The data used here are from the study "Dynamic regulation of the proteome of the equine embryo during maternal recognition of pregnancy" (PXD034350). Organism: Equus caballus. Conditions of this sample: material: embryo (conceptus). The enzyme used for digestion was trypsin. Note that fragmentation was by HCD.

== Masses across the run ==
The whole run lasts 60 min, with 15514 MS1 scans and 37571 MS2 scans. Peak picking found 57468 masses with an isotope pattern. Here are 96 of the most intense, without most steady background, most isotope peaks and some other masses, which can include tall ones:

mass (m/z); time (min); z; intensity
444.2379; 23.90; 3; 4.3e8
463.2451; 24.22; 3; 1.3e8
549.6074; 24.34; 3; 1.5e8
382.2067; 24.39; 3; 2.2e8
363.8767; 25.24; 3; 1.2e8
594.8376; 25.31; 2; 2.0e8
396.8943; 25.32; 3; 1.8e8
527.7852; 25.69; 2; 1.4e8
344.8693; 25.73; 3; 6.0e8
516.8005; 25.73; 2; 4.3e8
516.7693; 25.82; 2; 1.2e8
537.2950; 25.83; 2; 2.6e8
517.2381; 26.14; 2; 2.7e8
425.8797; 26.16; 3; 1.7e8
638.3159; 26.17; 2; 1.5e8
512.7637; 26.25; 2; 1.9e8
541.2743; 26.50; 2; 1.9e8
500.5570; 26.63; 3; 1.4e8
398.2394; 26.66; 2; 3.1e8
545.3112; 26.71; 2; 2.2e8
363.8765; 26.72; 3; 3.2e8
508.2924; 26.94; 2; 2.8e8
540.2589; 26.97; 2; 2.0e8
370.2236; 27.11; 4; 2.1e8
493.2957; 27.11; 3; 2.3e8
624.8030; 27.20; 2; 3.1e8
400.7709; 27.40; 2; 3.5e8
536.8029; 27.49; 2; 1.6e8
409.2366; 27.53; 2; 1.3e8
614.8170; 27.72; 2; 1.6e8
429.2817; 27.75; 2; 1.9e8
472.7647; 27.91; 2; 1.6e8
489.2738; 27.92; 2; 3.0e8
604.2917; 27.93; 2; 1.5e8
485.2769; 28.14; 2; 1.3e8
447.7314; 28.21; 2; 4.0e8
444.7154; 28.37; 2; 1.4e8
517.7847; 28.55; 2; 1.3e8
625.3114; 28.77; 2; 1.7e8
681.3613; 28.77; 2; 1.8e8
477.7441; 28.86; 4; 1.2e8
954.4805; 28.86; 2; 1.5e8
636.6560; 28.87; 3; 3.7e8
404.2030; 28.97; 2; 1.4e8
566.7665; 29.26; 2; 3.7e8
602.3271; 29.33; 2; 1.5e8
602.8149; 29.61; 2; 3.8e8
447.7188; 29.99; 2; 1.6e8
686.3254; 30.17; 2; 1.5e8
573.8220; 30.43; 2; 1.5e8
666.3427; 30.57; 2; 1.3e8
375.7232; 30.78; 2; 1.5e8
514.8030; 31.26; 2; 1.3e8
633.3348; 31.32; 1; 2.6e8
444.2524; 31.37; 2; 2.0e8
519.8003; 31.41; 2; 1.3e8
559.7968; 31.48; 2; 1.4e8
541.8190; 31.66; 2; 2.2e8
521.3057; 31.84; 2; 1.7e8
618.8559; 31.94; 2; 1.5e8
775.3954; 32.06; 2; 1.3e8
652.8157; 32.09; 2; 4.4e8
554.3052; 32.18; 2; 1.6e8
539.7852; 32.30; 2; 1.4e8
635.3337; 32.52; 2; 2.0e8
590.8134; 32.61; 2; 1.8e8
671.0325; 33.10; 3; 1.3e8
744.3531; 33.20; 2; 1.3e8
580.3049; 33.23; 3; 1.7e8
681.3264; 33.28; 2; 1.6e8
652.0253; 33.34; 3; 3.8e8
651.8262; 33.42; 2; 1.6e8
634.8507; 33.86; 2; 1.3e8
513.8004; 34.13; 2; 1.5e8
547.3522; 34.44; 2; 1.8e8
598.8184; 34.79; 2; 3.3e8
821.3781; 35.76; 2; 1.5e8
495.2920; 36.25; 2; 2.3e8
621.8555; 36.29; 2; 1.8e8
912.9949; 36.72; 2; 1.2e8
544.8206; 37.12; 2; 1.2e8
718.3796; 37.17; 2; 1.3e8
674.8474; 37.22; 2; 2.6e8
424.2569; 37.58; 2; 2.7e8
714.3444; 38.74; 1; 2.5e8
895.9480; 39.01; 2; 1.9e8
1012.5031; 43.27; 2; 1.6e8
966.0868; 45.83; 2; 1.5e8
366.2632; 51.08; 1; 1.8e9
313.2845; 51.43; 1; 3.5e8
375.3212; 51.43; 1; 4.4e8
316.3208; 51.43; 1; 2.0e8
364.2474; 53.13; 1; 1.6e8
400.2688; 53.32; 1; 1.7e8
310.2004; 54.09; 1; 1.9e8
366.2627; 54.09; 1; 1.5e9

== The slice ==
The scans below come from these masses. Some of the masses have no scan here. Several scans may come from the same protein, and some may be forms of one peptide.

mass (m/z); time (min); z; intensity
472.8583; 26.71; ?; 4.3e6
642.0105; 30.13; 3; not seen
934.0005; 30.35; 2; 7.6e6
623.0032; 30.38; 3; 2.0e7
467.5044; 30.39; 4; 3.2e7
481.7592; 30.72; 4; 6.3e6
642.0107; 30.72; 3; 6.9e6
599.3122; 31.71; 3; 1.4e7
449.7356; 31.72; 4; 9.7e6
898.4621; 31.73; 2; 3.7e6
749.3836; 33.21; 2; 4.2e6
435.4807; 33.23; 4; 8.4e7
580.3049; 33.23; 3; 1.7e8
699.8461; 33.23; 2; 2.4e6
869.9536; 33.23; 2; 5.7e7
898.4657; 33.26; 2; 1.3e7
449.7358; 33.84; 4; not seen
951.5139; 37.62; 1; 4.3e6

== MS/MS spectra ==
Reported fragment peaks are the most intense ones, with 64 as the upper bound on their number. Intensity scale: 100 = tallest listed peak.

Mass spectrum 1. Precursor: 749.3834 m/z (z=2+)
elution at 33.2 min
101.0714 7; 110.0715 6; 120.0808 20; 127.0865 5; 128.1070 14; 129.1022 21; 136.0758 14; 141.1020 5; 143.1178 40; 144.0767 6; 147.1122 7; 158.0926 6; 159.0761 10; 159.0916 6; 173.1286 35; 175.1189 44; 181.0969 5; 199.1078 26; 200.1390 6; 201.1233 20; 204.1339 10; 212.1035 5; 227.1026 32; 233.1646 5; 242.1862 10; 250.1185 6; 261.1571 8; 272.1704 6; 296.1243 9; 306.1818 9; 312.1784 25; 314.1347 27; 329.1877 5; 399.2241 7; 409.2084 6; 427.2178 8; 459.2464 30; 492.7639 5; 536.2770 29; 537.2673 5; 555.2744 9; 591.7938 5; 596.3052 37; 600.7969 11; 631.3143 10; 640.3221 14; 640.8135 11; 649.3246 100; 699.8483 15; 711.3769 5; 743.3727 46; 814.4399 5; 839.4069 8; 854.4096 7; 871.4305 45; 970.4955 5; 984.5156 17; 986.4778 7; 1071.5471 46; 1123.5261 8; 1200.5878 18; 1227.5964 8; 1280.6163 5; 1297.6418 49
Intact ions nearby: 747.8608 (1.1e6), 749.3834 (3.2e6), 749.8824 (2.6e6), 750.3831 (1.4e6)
Sequence: VTPESLQFHFHR
Match confidence: 0.99
Protein: Uterocalin (Q28388)
Peaks accounted for:
immonium Q: 101.0714
immonium H: 110.0715
immonium F: 120.0808
y1-NH3: 158.0926
a2: 173.1286
y1: 175.1189
internal-TP-H2O: 181.0969
internal-TP: 199.1078
b2: 201.1233
internal-PE: 227.1026
internal-PES-H2O: 296.1243
y2: 312.1784
internal-PES: 314.1347
a4: 399.2241
b4-H2O: 409.2084
b4: 427.2178
y3: 459.2464
y7++: 492.7639
y8++: 536.2770
internal-PESLQ: 555.2744
y9-H2O++: 591.7938
y4: 596.3052
y9++: 600.7969
y10-H2O++: 640.3221
y10-NH3++: 640.8135
y10++: 649.3246
y11++: 699.8483
y5: 743.3727
y6-NH3: 854.4096
y6: 871.4305
y7: 984.5156
y8: 1071.5471
y9: 1200.5878
y10-NH3: 1280.6163
y10: 1297.6418

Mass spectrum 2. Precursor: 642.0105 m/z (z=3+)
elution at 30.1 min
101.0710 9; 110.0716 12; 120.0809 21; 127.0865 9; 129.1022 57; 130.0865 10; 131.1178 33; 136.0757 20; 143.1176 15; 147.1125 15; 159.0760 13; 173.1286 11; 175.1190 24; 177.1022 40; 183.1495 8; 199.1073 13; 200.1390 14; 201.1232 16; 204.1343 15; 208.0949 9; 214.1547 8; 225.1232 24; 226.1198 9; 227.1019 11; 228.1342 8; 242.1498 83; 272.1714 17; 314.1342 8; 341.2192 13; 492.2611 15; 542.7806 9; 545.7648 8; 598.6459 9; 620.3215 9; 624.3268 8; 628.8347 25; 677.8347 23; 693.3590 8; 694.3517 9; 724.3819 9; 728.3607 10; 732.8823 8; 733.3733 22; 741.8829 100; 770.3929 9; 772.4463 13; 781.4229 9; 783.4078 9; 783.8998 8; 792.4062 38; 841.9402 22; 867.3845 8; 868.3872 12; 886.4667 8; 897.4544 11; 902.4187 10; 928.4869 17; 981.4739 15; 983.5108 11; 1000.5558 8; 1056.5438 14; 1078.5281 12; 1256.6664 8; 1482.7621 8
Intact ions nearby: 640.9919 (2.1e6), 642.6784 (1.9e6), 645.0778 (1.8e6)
Sequence: IQVTPESLQFH[+57.0215]FHRK
Match confidence: 0.35
Could also be: IQVTPESLQFHFH[+57.0215]RK (0.35)
Protein: Uterocalin (Q28388), if the peptide is right
Peaks accounted for, taking the likeliest candidate:
immonium Q: 101.0710
immonium H: 110.0716
immonium F: 120.0809
y1-H2O: 129.1022
y1-NH3: 130.0865
y1: 147.1125
internal-VT-CO: 173.1286
internal-TP: 199.1073
internal-QV-CO: 200.1390
internal-VT: 201.1232
a2: 214.1547
b2-NH3: 225.1232
internal-PE: 227.1019
internal-QV: 228.1342
b2: 242.1498
internal-PES: 314.1342
b3: 341.2192
y9-NH3++: 620.3215
y9++: 628.8347
y10++: 693.3590
y11-H2O++: 732.8823
y11-NH3++: 733.3733
y11++: 741.8829
y5: 781.4229
y12-H2O++: 783.4078
y12-NH3++: 783.8998
y12++: 792.4062
y13++: 841.9402
y14-NH3++: 897.4544
y6: 928.4869
y7: 1056.5438
y9: 1256.6664
y11: 1482.7621

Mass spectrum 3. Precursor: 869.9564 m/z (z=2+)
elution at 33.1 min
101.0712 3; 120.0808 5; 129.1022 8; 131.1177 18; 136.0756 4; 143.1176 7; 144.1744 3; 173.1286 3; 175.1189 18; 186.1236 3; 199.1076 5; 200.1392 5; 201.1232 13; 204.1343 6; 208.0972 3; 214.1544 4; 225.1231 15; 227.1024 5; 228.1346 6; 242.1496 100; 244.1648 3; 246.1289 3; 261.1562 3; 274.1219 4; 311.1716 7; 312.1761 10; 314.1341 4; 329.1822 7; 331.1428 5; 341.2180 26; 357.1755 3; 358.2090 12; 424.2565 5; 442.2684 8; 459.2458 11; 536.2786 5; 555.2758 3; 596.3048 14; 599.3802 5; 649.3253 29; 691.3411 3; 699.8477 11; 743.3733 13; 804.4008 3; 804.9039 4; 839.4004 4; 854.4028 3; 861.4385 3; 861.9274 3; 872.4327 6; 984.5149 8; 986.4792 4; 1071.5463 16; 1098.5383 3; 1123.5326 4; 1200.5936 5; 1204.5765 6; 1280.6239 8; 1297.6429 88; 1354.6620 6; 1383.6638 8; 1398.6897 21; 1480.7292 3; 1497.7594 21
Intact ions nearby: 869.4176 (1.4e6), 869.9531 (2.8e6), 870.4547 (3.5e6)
Relative to scan 1, the neutral mass is about 241.15 Da heavier. The two peak together, so the shorter may have broken off the longer in the ion source. Recurring here: scan 1's y5, y7, y8, y8++, y9, y10, y10++ and y11++. Shifted by that mass: that scan's b2 to 442.2684 (b4 here).
Sequence: IQVTPESLQFHFHR
Match confidence: 0.99
Protein: Uterocalin (Q28388)
Peaks accounted for:
immonium Q: 101.0712
immonium F: 120.0808
internal-VT-CO: 173.1286
y1: 175.1189
internal-TP: 199.1076
internal-QV-CO: 200.1392
internal-VT: 201.1232
a2: 214.1544
b2-NH3: 225.1231
internal-PE: 227.1024
internal-QV: 228.1346
b2: 242.1496
internal-QVT-H2O: 311.1716
y2: 312.1761
internal-PES: 314.1341
internal-QVT: 329.1822
b3: 341.2180
b4-H2O: 424.2565
b4: 442.2684
y3: 459.2458
y8++: 536.2786
internal-PESLQ: 555.2758
y4: 596.3048
y10++: 649.3253
y11-NH3++: 691.3411
y11++: 699.8477
y5: 743.3733
y13-H2O++: 804.4008
y13-NH3++: 804.9039
y6-NH3: 854.4028
p-NH3++: 861.4385
y7: 984.5149
y8: 1071.5463
y9: 1200.5936
y10-NH3: 1280.6239
y10: 1297.6429
y11: 1398.6897
y12-NH3: 1480.7292
y12: 1497.7594

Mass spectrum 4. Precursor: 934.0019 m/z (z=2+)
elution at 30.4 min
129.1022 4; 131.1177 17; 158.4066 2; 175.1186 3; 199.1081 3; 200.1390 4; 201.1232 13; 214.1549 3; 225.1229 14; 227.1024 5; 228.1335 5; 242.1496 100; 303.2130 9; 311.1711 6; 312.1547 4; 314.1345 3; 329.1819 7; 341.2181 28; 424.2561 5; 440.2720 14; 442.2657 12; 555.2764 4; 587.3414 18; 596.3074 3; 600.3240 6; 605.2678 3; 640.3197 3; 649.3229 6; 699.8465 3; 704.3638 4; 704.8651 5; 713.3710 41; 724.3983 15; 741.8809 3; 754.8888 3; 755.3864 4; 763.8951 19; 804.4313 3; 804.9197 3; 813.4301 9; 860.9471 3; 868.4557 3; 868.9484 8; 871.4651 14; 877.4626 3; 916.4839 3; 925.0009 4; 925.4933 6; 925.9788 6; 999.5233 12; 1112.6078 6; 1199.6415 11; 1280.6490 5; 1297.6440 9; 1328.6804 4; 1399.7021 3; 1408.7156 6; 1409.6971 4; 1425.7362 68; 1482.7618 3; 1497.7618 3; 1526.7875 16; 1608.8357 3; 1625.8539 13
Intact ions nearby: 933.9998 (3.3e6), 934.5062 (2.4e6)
Compared with scan 3, the neutral mass is about 128.09 Da heavier. Recurring here: scan 3's b2, b3 and b4. Moved by the same mass: that scan's y1 to 303.2130 (y2 here), y2 to 440.2720 (y3 here), y3 to 587.3414 (y4 here), y4 to 724.3983 (y5 here), y5 to 871.4651 (y6 here).
Sequence: IQVTPESLQFHFHRK
Match confidence: 0.99
Protein: Uterocalin (Q28388)
Peaks accounted for:
y1-H2O: 129.1022
internal-TP: 199.1081
internal-QV-CO: 200.1390
internal-VT: 201.1232
a2: 214.1549
b2-NH3: 225.1229
internal-PE: 227.1024
internal-QV: 228.1335
b2: 242.1496
y2: 303.2130
internal-QVT-H2O: 311.1711
internal-PES: 314.1345
internal-QVT: 329.1819
b3: 341.2181
b4-H2O: 424.2561
y3: 440.2720
b4: 442.2657
internal-PESLQ: 555.2764
y4: 587.3414
y9++: 600.3240
y11-H2O++: 704.3638
y11-NH3++: 704.8651
y11++: 713.3710
y5: 724.3983
y12-H2O++: 754.8888
b7: 755.3864
y12++: 763.8951
y13-H2O++: 804.4313
y13-NH3++: 804.9197
y13++: 813.4301
b14++: 860.9471
y14-H2O++: 868.4557
y14-NH3++: 868.9484
y6: 871.4651
y14++: 877.4626
p-H2O++: 925.0009
p-NH3++: 925.4933
y7: 999.5233
y8: 1112.6078
y9: 1199.6415
b11: 1280.6490
y10: 1328.6804
y11-NH3: 1408.7156
y11: 1425.7362
y12: 1526.7875
y13-NH3: 1608.8357
y13: 1625.8539

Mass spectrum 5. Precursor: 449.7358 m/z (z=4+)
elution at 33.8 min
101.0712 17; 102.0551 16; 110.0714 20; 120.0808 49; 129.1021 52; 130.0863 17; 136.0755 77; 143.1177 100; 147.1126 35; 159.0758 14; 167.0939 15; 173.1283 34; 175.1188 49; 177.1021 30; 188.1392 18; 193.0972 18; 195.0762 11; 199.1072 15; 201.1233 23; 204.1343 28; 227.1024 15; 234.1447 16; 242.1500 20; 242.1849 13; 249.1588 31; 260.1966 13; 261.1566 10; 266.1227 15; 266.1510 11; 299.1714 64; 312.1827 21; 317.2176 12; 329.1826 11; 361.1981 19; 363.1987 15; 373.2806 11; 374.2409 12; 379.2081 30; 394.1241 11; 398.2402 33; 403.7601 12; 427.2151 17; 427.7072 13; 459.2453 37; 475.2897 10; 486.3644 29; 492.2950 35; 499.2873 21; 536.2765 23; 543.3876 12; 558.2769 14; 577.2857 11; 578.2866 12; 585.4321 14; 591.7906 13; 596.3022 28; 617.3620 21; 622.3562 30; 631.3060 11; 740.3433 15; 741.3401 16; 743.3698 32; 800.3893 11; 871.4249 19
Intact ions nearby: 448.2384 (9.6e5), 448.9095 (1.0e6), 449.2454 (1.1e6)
Against scan 3, this peptide measures about 57.02 Da heavier. The peaks in common include scan 3's y1, y2, y3, y4, y5 and y8++. Shifted by that mass: that scan's b2 to 299.1714, b3 to 398.2402, b4 to 499.2873.
Sequence: [+57.0215]-IQVTPESLQFHFHR
Match confidence: 0.75
Protein: Uterocalin (Q28388), if the peptide is right
Peaks accounted for:
immonium Q: 101.0712
immonium E: 102.0551
immonium H: 110.0714
immonium F: 120.0808
a1: 143.1177
y1: 175.1188
b2: 299.1714
y2: 312.1827
internal-QVT: 329.1826
b3: 398.2402
internal-VTPE: 427.2151
y6-NH3++: 427.7072
y3: 459.2453
b4: 499.2873
y8++: 536.2765
y9-H2O++: 591.7906
y4: 596.3022
y5: 743.3698
y6: 871.4249

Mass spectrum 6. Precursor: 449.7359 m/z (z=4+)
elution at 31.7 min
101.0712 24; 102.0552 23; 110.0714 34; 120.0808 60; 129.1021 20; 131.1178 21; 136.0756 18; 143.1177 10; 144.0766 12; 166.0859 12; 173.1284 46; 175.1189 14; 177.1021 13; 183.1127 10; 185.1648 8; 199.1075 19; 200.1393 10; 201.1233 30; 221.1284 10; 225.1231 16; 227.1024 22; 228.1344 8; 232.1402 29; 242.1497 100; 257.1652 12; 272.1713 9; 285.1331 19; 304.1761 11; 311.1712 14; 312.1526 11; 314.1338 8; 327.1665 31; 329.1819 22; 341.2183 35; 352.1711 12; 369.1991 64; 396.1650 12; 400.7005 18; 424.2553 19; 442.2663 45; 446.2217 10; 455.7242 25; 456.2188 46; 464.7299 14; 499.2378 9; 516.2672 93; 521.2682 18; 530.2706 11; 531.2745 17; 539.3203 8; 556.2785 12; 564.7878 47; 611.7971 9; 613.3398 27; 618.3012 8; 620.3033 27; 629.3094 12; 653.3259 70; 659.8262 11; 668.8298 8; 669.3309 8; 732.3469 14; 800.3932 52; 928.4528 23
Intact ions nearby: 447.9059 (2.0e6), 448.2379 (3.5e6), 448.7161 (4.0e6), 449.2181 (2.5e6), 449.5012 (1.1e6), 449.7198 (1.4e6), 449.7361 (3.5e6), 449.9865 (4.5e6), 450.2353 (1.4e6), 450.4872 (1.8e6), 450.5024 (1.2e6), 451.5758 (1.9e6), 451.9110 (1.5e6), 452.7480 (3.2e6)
Against scan 3, this peptide measures about 57.02 Da heavier. Shared peaks include that scan's b2, b3, b4 and y1. Shifted by that mass, divided by the ion's charge: scan 3's y2 to 369.1991, y3 to 516.2672, y4 to 653.3259, y5 to 800.3932, y8++ to 564.7878.
Sequence: IQVTPESLQFHFH[+57.0215]R
Match confidence: 0.75
Protein: Uterocalin (Q28388), if the peptide is right
Peaks accounted for:
immonium Q: 101.0712
immonium E: 102.0552
immonium H: 110.0714
immonium F: 120.0808
internal-VT-CO: 173.1284
y1: 175.1189
internal-VT-H2O: 183.1127
internal-TP: 199.1075
internal-QV-CO: 200.1393
internal-VT: 201.1233
b2-NH3: 225.1231
internal-PE: 227.1024
internal-QV: 228.1344
b2: 242.1497
internal-FH: 285.1331
internal-QVT-H2O: 311.1712
internal-PES: 314.1338
y4++: 327.1665
internal-QVT: 329.1819
b3: 341.2183
y2-NH3: 352.1711
y2: 369.1991
y5++: 400.7005
b4-H2O: 424.2553
b4: 442.2663
y6-NH3++: 456.2188
y6++: 464.7299
y3-NH3: 499.2378
y3: 516.2672
y7++: 521.2682
b5: 539.3203
y8-NH3++: 556.2785
y8++: 564.7878
y9-H2O++: 620.3033
y9++: 629.3094
y4: 653.3259
y10-H2O++: 668.8298
y10-H2O++ isotope: 669.3309
y5: 800.3932
y6: 928.4528

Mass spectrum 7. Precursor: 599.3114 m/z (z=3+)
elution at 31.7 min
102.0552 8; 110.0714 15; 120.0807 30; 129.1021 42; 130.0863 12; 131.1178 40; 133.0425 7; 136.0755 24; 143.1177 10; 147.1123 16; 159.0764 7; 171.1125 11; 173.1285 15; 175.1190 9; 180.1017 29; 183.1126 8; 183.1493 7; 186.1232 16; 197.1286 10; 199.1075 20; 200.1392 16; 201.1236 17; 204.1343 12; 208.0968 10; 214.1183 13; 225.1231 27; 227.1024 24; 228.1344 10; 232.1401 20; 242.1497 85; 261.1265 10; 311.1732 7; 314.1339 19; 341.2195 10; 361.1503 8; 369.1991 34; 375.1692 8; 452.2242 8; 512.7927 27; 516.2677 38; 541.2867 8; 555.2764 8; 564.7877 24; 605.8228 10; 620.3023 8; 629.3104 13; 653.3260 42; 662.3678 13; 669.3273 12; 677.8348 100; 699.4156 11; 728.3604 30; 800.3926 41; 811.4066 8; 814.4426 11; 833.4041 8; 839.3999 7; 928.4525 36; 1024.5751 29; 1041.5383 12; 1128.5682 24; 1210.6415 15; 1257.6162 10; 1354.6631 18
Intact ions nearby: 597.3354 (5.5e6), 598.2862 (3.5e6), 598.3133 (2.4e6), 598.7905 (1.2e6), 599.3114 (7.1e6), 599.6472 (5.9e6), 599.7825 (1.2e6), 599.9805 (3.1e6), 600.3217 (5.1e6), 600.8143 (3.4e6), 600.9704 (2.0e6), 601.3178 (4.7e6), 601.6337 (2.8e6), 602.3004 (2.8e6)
Compared with scan 3, the neutral mass is about 57.01 Da heavier. Shared peaks include scan 3's b2, b3 and y1. Moved by the same mass: that scan's y2 to 369.1991, y3 to 516.2677, y4 to 653.3260, y5 to 800.3926, y7 to 1041.5383.
Sequence: IQVTPESLQFHFH[+57.0215]R
Match confidence: 0.85
Protein: Uterocalin (Q28388)
Peaks accounted for:
immonium E: 102.0552
immonium H: 110.0714
immonium F: 120.0807
internal-TP-CO: 171.1125
internal-VT-CO: 173.1285
y1: 175.1190
internal-VT-H2O: 183.1126
internal-TP: 199.1075
internal-QV-CO: 200.1392
internal-VT: 201.1236
b2-NH3: 225.1231
internal-PE: 227.1024
internal-QV: 228.1344
b2: 242.1497
internal-PES: 314.1339
b3: 341.2195
y2: 369.1991
y3: 516.2677
internal-PESLQ: 555.2764
y8++: 564.7877
y9-H2O++: 620.3023
y9++: 629.3104
y4: 653.3260
y10-NH3++: 669.3273
y10++: 677.8348
y11++: 728.3604
y5: 800.3926
b13++: 811.4066
y13-NH3++: 833.4041
y6: 928.4525
y7: 1041.5383
y8: 1128.5682
y9: 1257.6162
y10: 1354.6631

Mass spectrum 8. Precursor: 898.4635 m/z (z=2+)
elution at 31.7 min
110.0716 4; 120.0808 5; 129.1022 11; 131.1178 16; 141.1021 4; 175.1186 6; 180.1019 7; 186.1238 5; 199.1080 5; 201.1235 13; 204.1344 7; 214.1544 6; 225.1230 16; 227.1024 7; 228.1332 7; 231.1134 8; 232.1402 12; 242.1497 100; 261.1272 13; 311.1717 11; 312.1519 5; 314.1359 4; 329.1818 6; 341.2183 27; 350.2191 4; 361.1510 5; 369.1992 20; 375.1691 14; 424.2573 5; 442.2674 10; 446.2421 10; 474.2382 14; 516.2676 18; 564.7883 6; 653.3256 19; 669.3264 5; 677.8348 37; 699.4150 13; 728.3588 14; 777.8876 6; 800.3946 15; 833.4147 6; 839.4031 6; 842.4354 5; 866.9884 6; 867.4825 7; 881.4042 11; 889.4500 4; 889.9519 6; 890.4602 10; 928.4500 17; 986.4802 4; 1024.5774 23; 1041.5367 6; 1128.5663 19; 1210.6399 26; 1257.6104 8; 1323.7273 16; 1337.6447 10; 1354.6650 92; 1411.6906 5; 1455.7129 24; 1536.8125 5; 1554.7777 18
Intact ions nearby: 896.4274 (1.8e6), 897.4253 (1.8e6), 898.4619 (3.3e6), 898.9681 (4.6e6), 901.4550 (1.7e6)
Same neutral mass as scan 7, at another charge and at about the same time. The peaks in common include scan 7's y6, y7, y8, y8++, y9, y10, y10++ and y11++.
Sequence: IQVTPESLQFHFH[+57.0215]R
Match confidence: 0.75
Protein: Uterocalin (Q28388), if the peptide is right
Peaks accounted for:
immonium H: 110.0716
immonium F: 120.0808
y1: 175.1186
internal-TP: 199.1080
internal-VT: 201.1235
a2: 214.1544
b2-NH3: 225.1230
internal-PE: 227.1024
internal-QV: 228.1332
b2: 242.1497
internal-QVT-H2O: 311.1717
internal-PES: 314.1359
internal-QVT: 329.1818
b3: 341.2183
y2: 369.1992
b4-H2O: 424.2573
b4: 442.2674
y3: 516.2676
y8++: 564.7883
y4: 653.3256
y10-NH3++: 669.3264
y10++: 677.8348
y11++: 728.3588
y12++: 777.8876
y5: 800.3946
y13-NH3++: 833.4147
p-NH3++: 889.9519
p-NH3++ isotope: 890.4602
y6: 928.4500
y7: 1041.5367
y8: 1128.5663
y9: 1257.6104
y10-NH3: 1337.6447
y10: 1354.6650
y11: 1455.7129
y12: 1554.7777

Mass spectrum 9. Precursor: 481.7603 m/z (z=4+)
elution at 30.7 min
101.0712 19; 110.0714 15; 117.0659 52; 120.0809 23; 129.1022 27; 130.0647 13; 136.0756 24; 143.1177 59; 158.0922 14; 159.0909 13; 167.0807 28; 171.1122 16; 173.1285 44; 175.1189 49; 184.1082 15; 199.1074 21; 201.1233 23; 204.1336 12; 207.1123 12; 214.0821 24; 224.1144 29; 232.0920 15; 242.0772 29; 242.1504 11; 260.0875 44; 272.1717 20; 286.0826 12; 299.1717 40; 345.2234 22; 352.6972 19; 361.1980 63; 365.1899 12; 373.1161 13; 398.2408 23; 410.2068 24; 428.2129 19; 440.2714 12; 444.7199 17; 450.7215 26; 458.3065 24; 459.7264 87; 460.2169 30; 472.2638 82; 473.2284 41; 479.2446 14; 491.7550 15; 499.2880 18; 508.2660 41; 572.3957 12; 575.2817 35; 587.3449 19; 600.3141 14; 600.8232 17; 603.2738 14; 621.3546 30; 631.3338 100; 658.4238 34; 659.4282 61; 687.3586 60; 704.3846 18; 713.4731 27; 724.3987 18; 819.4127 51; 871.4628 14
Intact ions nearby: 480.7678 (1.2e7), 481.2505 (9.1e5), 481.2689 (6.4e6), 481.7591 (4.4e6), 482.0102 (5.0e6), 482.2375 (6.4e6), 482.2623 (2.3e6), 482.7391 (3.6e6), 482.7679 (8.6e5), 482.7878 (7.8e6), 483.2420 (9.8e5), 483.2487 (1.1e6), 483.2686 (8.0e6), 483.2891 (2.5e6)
Against scan 4, this peptide measures about 57.02 Da heavier. The peaks in common include scan 4's y3, y4, y5, y6 and y9++. Shifted by that mass: that scan's b2 to 299.1717, b3 to 398.2408, b4 to 499.2880.
Sequence: [+57.0215]-IQVTPESLQFHFHRK
Match confidence: 0.70
Protein: Uterocalin (Q28388), if the peptide is right
Peaks accounted for:
immonium Q: 101.0712
immonium H: 110.0714
immonium F: 120.0809
y1-H2O: 129.1022
a1: 143.1177
b1: 171.1122
b2: 299.1717
b3: 398.2408
y3: 440.2714
y7-NH3++: 491.7550
b4: 499.2880
y4: 587.3449
y9++: 600.3141
y5: 724.3987
y6: 871.4628

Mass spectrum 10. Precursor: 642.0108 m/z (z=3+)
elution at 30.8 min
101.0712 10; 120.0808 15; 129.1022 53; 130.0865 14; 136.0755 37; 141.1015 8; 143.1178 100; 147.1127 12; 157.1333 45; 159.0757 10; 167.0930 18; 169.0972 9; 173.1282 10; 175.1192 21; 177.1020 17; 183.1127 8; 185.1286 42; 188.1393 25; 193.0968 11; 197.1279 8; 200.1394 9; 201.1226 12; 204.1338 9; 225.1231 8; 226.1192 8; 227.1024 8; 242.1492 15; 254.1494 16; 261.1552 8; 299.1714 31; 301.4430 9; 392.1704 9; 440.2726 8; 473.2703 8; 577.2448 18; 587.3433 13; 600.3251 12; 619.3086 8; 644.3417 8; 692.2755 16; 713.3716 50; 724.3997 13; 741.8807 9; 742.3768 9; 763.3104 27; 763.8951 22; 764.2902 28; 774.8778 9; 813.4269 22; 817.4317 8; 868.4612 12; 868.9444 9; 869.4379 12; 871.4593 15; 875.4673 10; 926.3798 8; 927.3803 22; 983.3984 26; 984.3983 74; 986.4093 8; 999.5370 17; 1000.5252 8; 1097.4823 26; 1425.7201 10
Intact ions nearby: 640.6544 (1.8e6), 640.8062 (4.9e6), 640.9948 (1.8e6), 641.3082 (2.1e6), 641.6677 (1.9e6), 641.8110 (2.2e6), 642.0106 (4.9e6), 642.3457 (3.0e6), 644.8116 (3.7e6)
Against scan 4, the neutral mass is about 57.02 Da heavier. Recurring here: that scan's y3, y4, y5, y9++, y11++, y12++ and y13++. Shifted by that mass: that scan's b2 to 299.1714.
Sequence: [+57.0215]-IQVTPESLQFHFHRK
Match confidence: 0.70
Protein: Uterocalin (Q28388), if the peptide is right
Peaks accounted for:
immonium Q: 101.0712
immonium F: 120.0808
y1-H2O: 129.1022
y1-NH3: 130.0865
a1: 143.1178
y1: 147.1127
b2: 299.1714
y3: 440.2726
y4: 587.3433
y9++: 600.3251
y11++: 713.3716
y5: 724.3997
y12++: 763.8951
y13++: 813.4269
y14-H2O++: 868.4612
y14-NH3++: 868.9444

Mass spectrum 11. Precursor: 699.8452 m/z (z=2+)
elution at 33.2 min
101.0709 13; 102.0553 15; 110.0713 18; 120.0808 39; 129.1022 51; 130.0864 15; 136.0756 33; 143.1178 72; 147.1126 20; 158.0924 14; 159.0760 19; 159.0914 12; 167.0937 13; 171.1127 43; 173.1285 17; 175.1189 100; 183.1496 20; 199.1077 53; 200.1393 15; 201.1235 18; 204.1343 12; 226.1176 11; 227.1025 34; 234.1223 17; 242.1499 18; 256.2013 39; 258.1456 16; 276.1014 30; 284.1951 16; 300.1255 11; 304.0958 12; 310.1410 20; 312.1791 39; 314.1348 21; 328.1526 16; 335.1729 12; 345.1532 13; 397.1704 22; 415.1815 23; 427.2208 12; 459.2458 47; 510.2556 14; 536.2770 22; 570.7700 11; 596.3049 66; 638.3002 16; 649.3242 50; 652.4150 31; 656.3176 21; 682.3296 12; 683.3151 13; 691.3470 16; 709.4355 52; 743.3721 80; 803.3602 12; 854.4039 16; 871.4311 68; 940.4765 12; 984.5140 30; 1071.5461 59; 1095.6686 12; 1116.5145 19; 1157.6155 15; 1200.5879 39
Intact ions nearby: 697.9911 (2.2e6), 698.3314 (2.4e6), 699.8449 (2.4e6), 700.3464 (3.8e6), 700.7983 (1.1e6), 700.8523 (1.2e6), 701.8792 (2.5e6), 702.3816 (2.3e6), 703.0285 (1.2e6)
Relative to scan 1, this peptide measures about 99.08 Da lighter. The two peak together, so the shorter may have broken off the longer in the ion source. Shared peaks include scan 1's y4, y5, y6, y7, y8, y8++, y9 and y10++.
Sequence: TPESLQFHFHR
Match confidence: 0.99
Protein: Uterocalin (Q28388)
Peaks accounted for:
immonium Q: 101.0709
immonium E: 102.0553
immonium H: 110.0713
immonium F: 120.0808
y1-NH3: 158.0924
a2: 171.1127
internal-SL-CO: 173.1285
y1: 175.1189
b2: 199.1077
internal-SL: 201.1235
internal-PE: 227.1025
internal-LQ: 242.1499
b3-H2O: 310.1410
y2: 312.1791
internal-PES: 314.1348
b3: 328.1526
b4-H2O: 397.1704
b4: 415.1815
internal-PESL: 427.2208
y3: 459.2458
b5-H2O: 510.2556
y8++: 536.2770
y4: 596.3049
y10++: 649.3242
b6: 656.3176
y5: 743.3721
y6-NH3: 854.4039
y6: 871.4311
y7: 984.5140
y8: 1071.5461
y9: 1200.5879

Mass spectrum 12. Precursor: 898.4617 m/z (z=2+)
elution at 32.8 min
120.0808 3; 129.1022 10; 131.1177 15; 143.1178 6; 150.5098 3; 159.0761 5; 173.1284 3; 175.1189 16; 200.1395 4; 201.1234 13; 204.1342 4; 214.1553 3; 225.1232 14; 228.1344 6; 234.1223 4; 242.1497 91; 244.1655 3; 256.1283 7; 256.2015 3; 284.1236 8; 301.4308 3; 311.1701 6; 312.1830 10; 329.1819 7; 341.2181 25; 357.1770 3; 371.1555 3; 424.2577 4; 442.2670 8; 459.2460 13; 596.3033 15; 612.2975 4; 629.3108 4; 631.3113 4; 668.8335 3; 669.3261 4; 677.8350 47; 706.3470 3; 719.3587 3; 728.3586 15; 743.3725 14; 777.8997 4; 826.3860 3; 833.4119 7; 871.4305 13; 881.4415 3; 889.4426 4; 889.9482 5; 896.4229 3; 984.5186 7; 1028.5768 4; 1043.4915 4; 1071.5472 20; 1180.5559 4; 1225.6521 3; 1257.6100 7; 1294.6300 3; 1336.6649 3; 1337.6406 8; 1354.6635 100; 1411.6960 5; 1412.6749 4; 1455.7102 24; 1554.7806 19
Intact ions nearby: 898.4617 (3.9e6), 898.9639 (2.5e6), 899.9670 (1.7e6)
The same neutral mass as scan 7, in a different charge state. A modification may sit on another residue here, which would move the fragments between the two sites. The peaks in common include scan 7's b2, b3, y1, y9, y9++, y10, y10++ and y11++.
Sequence: IQVTPE[+57.0215]SLQFHFHR
Match confidence: 0.90
Protein: Uterocalin (Q28388)
Peaks accounted for:
immonium F: 120.0808
internal-VT-CO: 173.1284
y1: 175.1189
internal-QV-CO: 200.1395
internal-VT: 201.1234
a2: 214.1553
b2-NH3: 225.1232
internal-QV: 228.1344
b2: 242.1497
internal-PE[+57.0215]-CO: 256.1283
internal-PE[+57.0215]: 284.1236
internal-QVT-H2O: 311.1701
internal-QVT: 329.1819
b3: 341.2181
internal-PE[+57.0215]S: 371.1555
b4-H2O: 424.2577
b4: 442.2670
y3: 459.2460
y4: 596.3033
internal-PE[+57.0215]SLQ: 612.2975
y9++: 629.3108
y10-H2O++: 668.8335
y10-NH3++: 669.3261
y10++: 677.8350
y11-H2O++: 719.3587
y11++: 728.3586
y5: 743.3725
y12++: 777.8997
y13-NH3++: 833.4119
y6: 871.4305
p-NH3++: 889.9482
y7: 984.5186
y8: 1071.5472
y9: 1257.6100
y10-H2O: 1336.6649
y10-NH3: 1337.6406
y10: 1354.6635
y11: 1455.7102
y12: 1554.7806

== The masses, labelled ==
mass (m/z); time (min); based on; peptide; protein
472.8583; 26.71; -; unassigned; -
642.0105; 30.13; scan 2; IQVTPESLQFH[+57.0215]FHRK (only a guess); Uterocalin (Q28388), if the peptide is right
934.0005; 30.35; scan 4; IQVTPESLQFHFHRK; Uterocalin (Q28388)
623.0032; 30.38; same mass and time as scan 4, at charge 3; IQVTPESLQFHFHRK; Uterocalin (Q28388)
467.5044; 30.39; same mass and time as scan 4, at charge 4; IQVTPESLQFHFHRK; Uterocalin (Q28388)
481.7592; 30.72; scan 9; [+57.0215]-IQVTPESLQFHFHRK (uncertain); Uterocalin (Q28388), if the peptide is right
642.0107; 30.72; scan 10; [+57.0215]-IQVTPESLQFHFHRK (uncertain); Uterocalin (Q28388), if the peptide is right
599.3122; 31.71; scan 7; IQVTPESLQFHFH[+57.0215]R; Uterocalin (Q28388)
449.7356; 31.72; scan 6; IQVTPESLQFHFH[+57.0215]R (uncertain); Uterocalin (Q28388), if the peptide is right
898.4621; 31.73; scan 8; IQVTPESLQFHFH[+57.0215]R (uncertain); Uterocalin (Q28388), if the peptide is right
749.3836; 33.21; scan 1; VTPESLQFHFHR; Uterocalin (Q28388)
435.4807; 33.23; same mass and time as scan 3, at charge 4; IQVTPESLQFHFHR; Uterocalin (Q28388)
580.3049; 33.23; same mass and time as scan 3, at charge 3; IQVTPESLQFHFHR; Uterocalin (Q28388)
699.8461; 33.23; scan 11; TPESLQFHFHR; Uterocalin (Q28388)
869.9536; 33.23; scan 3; IQVTPESLQFHFHR; Uterocalin (Q28388)
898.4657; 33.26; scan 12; IQVTPE[+57.0215]SLQFHFHR; Uterocalin (Q28388)
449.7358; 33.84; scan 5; [+57.0215]-IQVTPESLQFHFHR (uncertain); Uterocalin (Q28388), if the peptide is right
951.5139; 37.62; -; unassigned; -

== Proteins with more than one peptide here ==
- Scans 1, 3, 4, 7, 11 and 12: 4 peptides of Uterocalin (Q28388). These scans cover residues 63-77 of its 180 residues. Scans 2, 5, 6, 8, 9 and 10 may belong here too.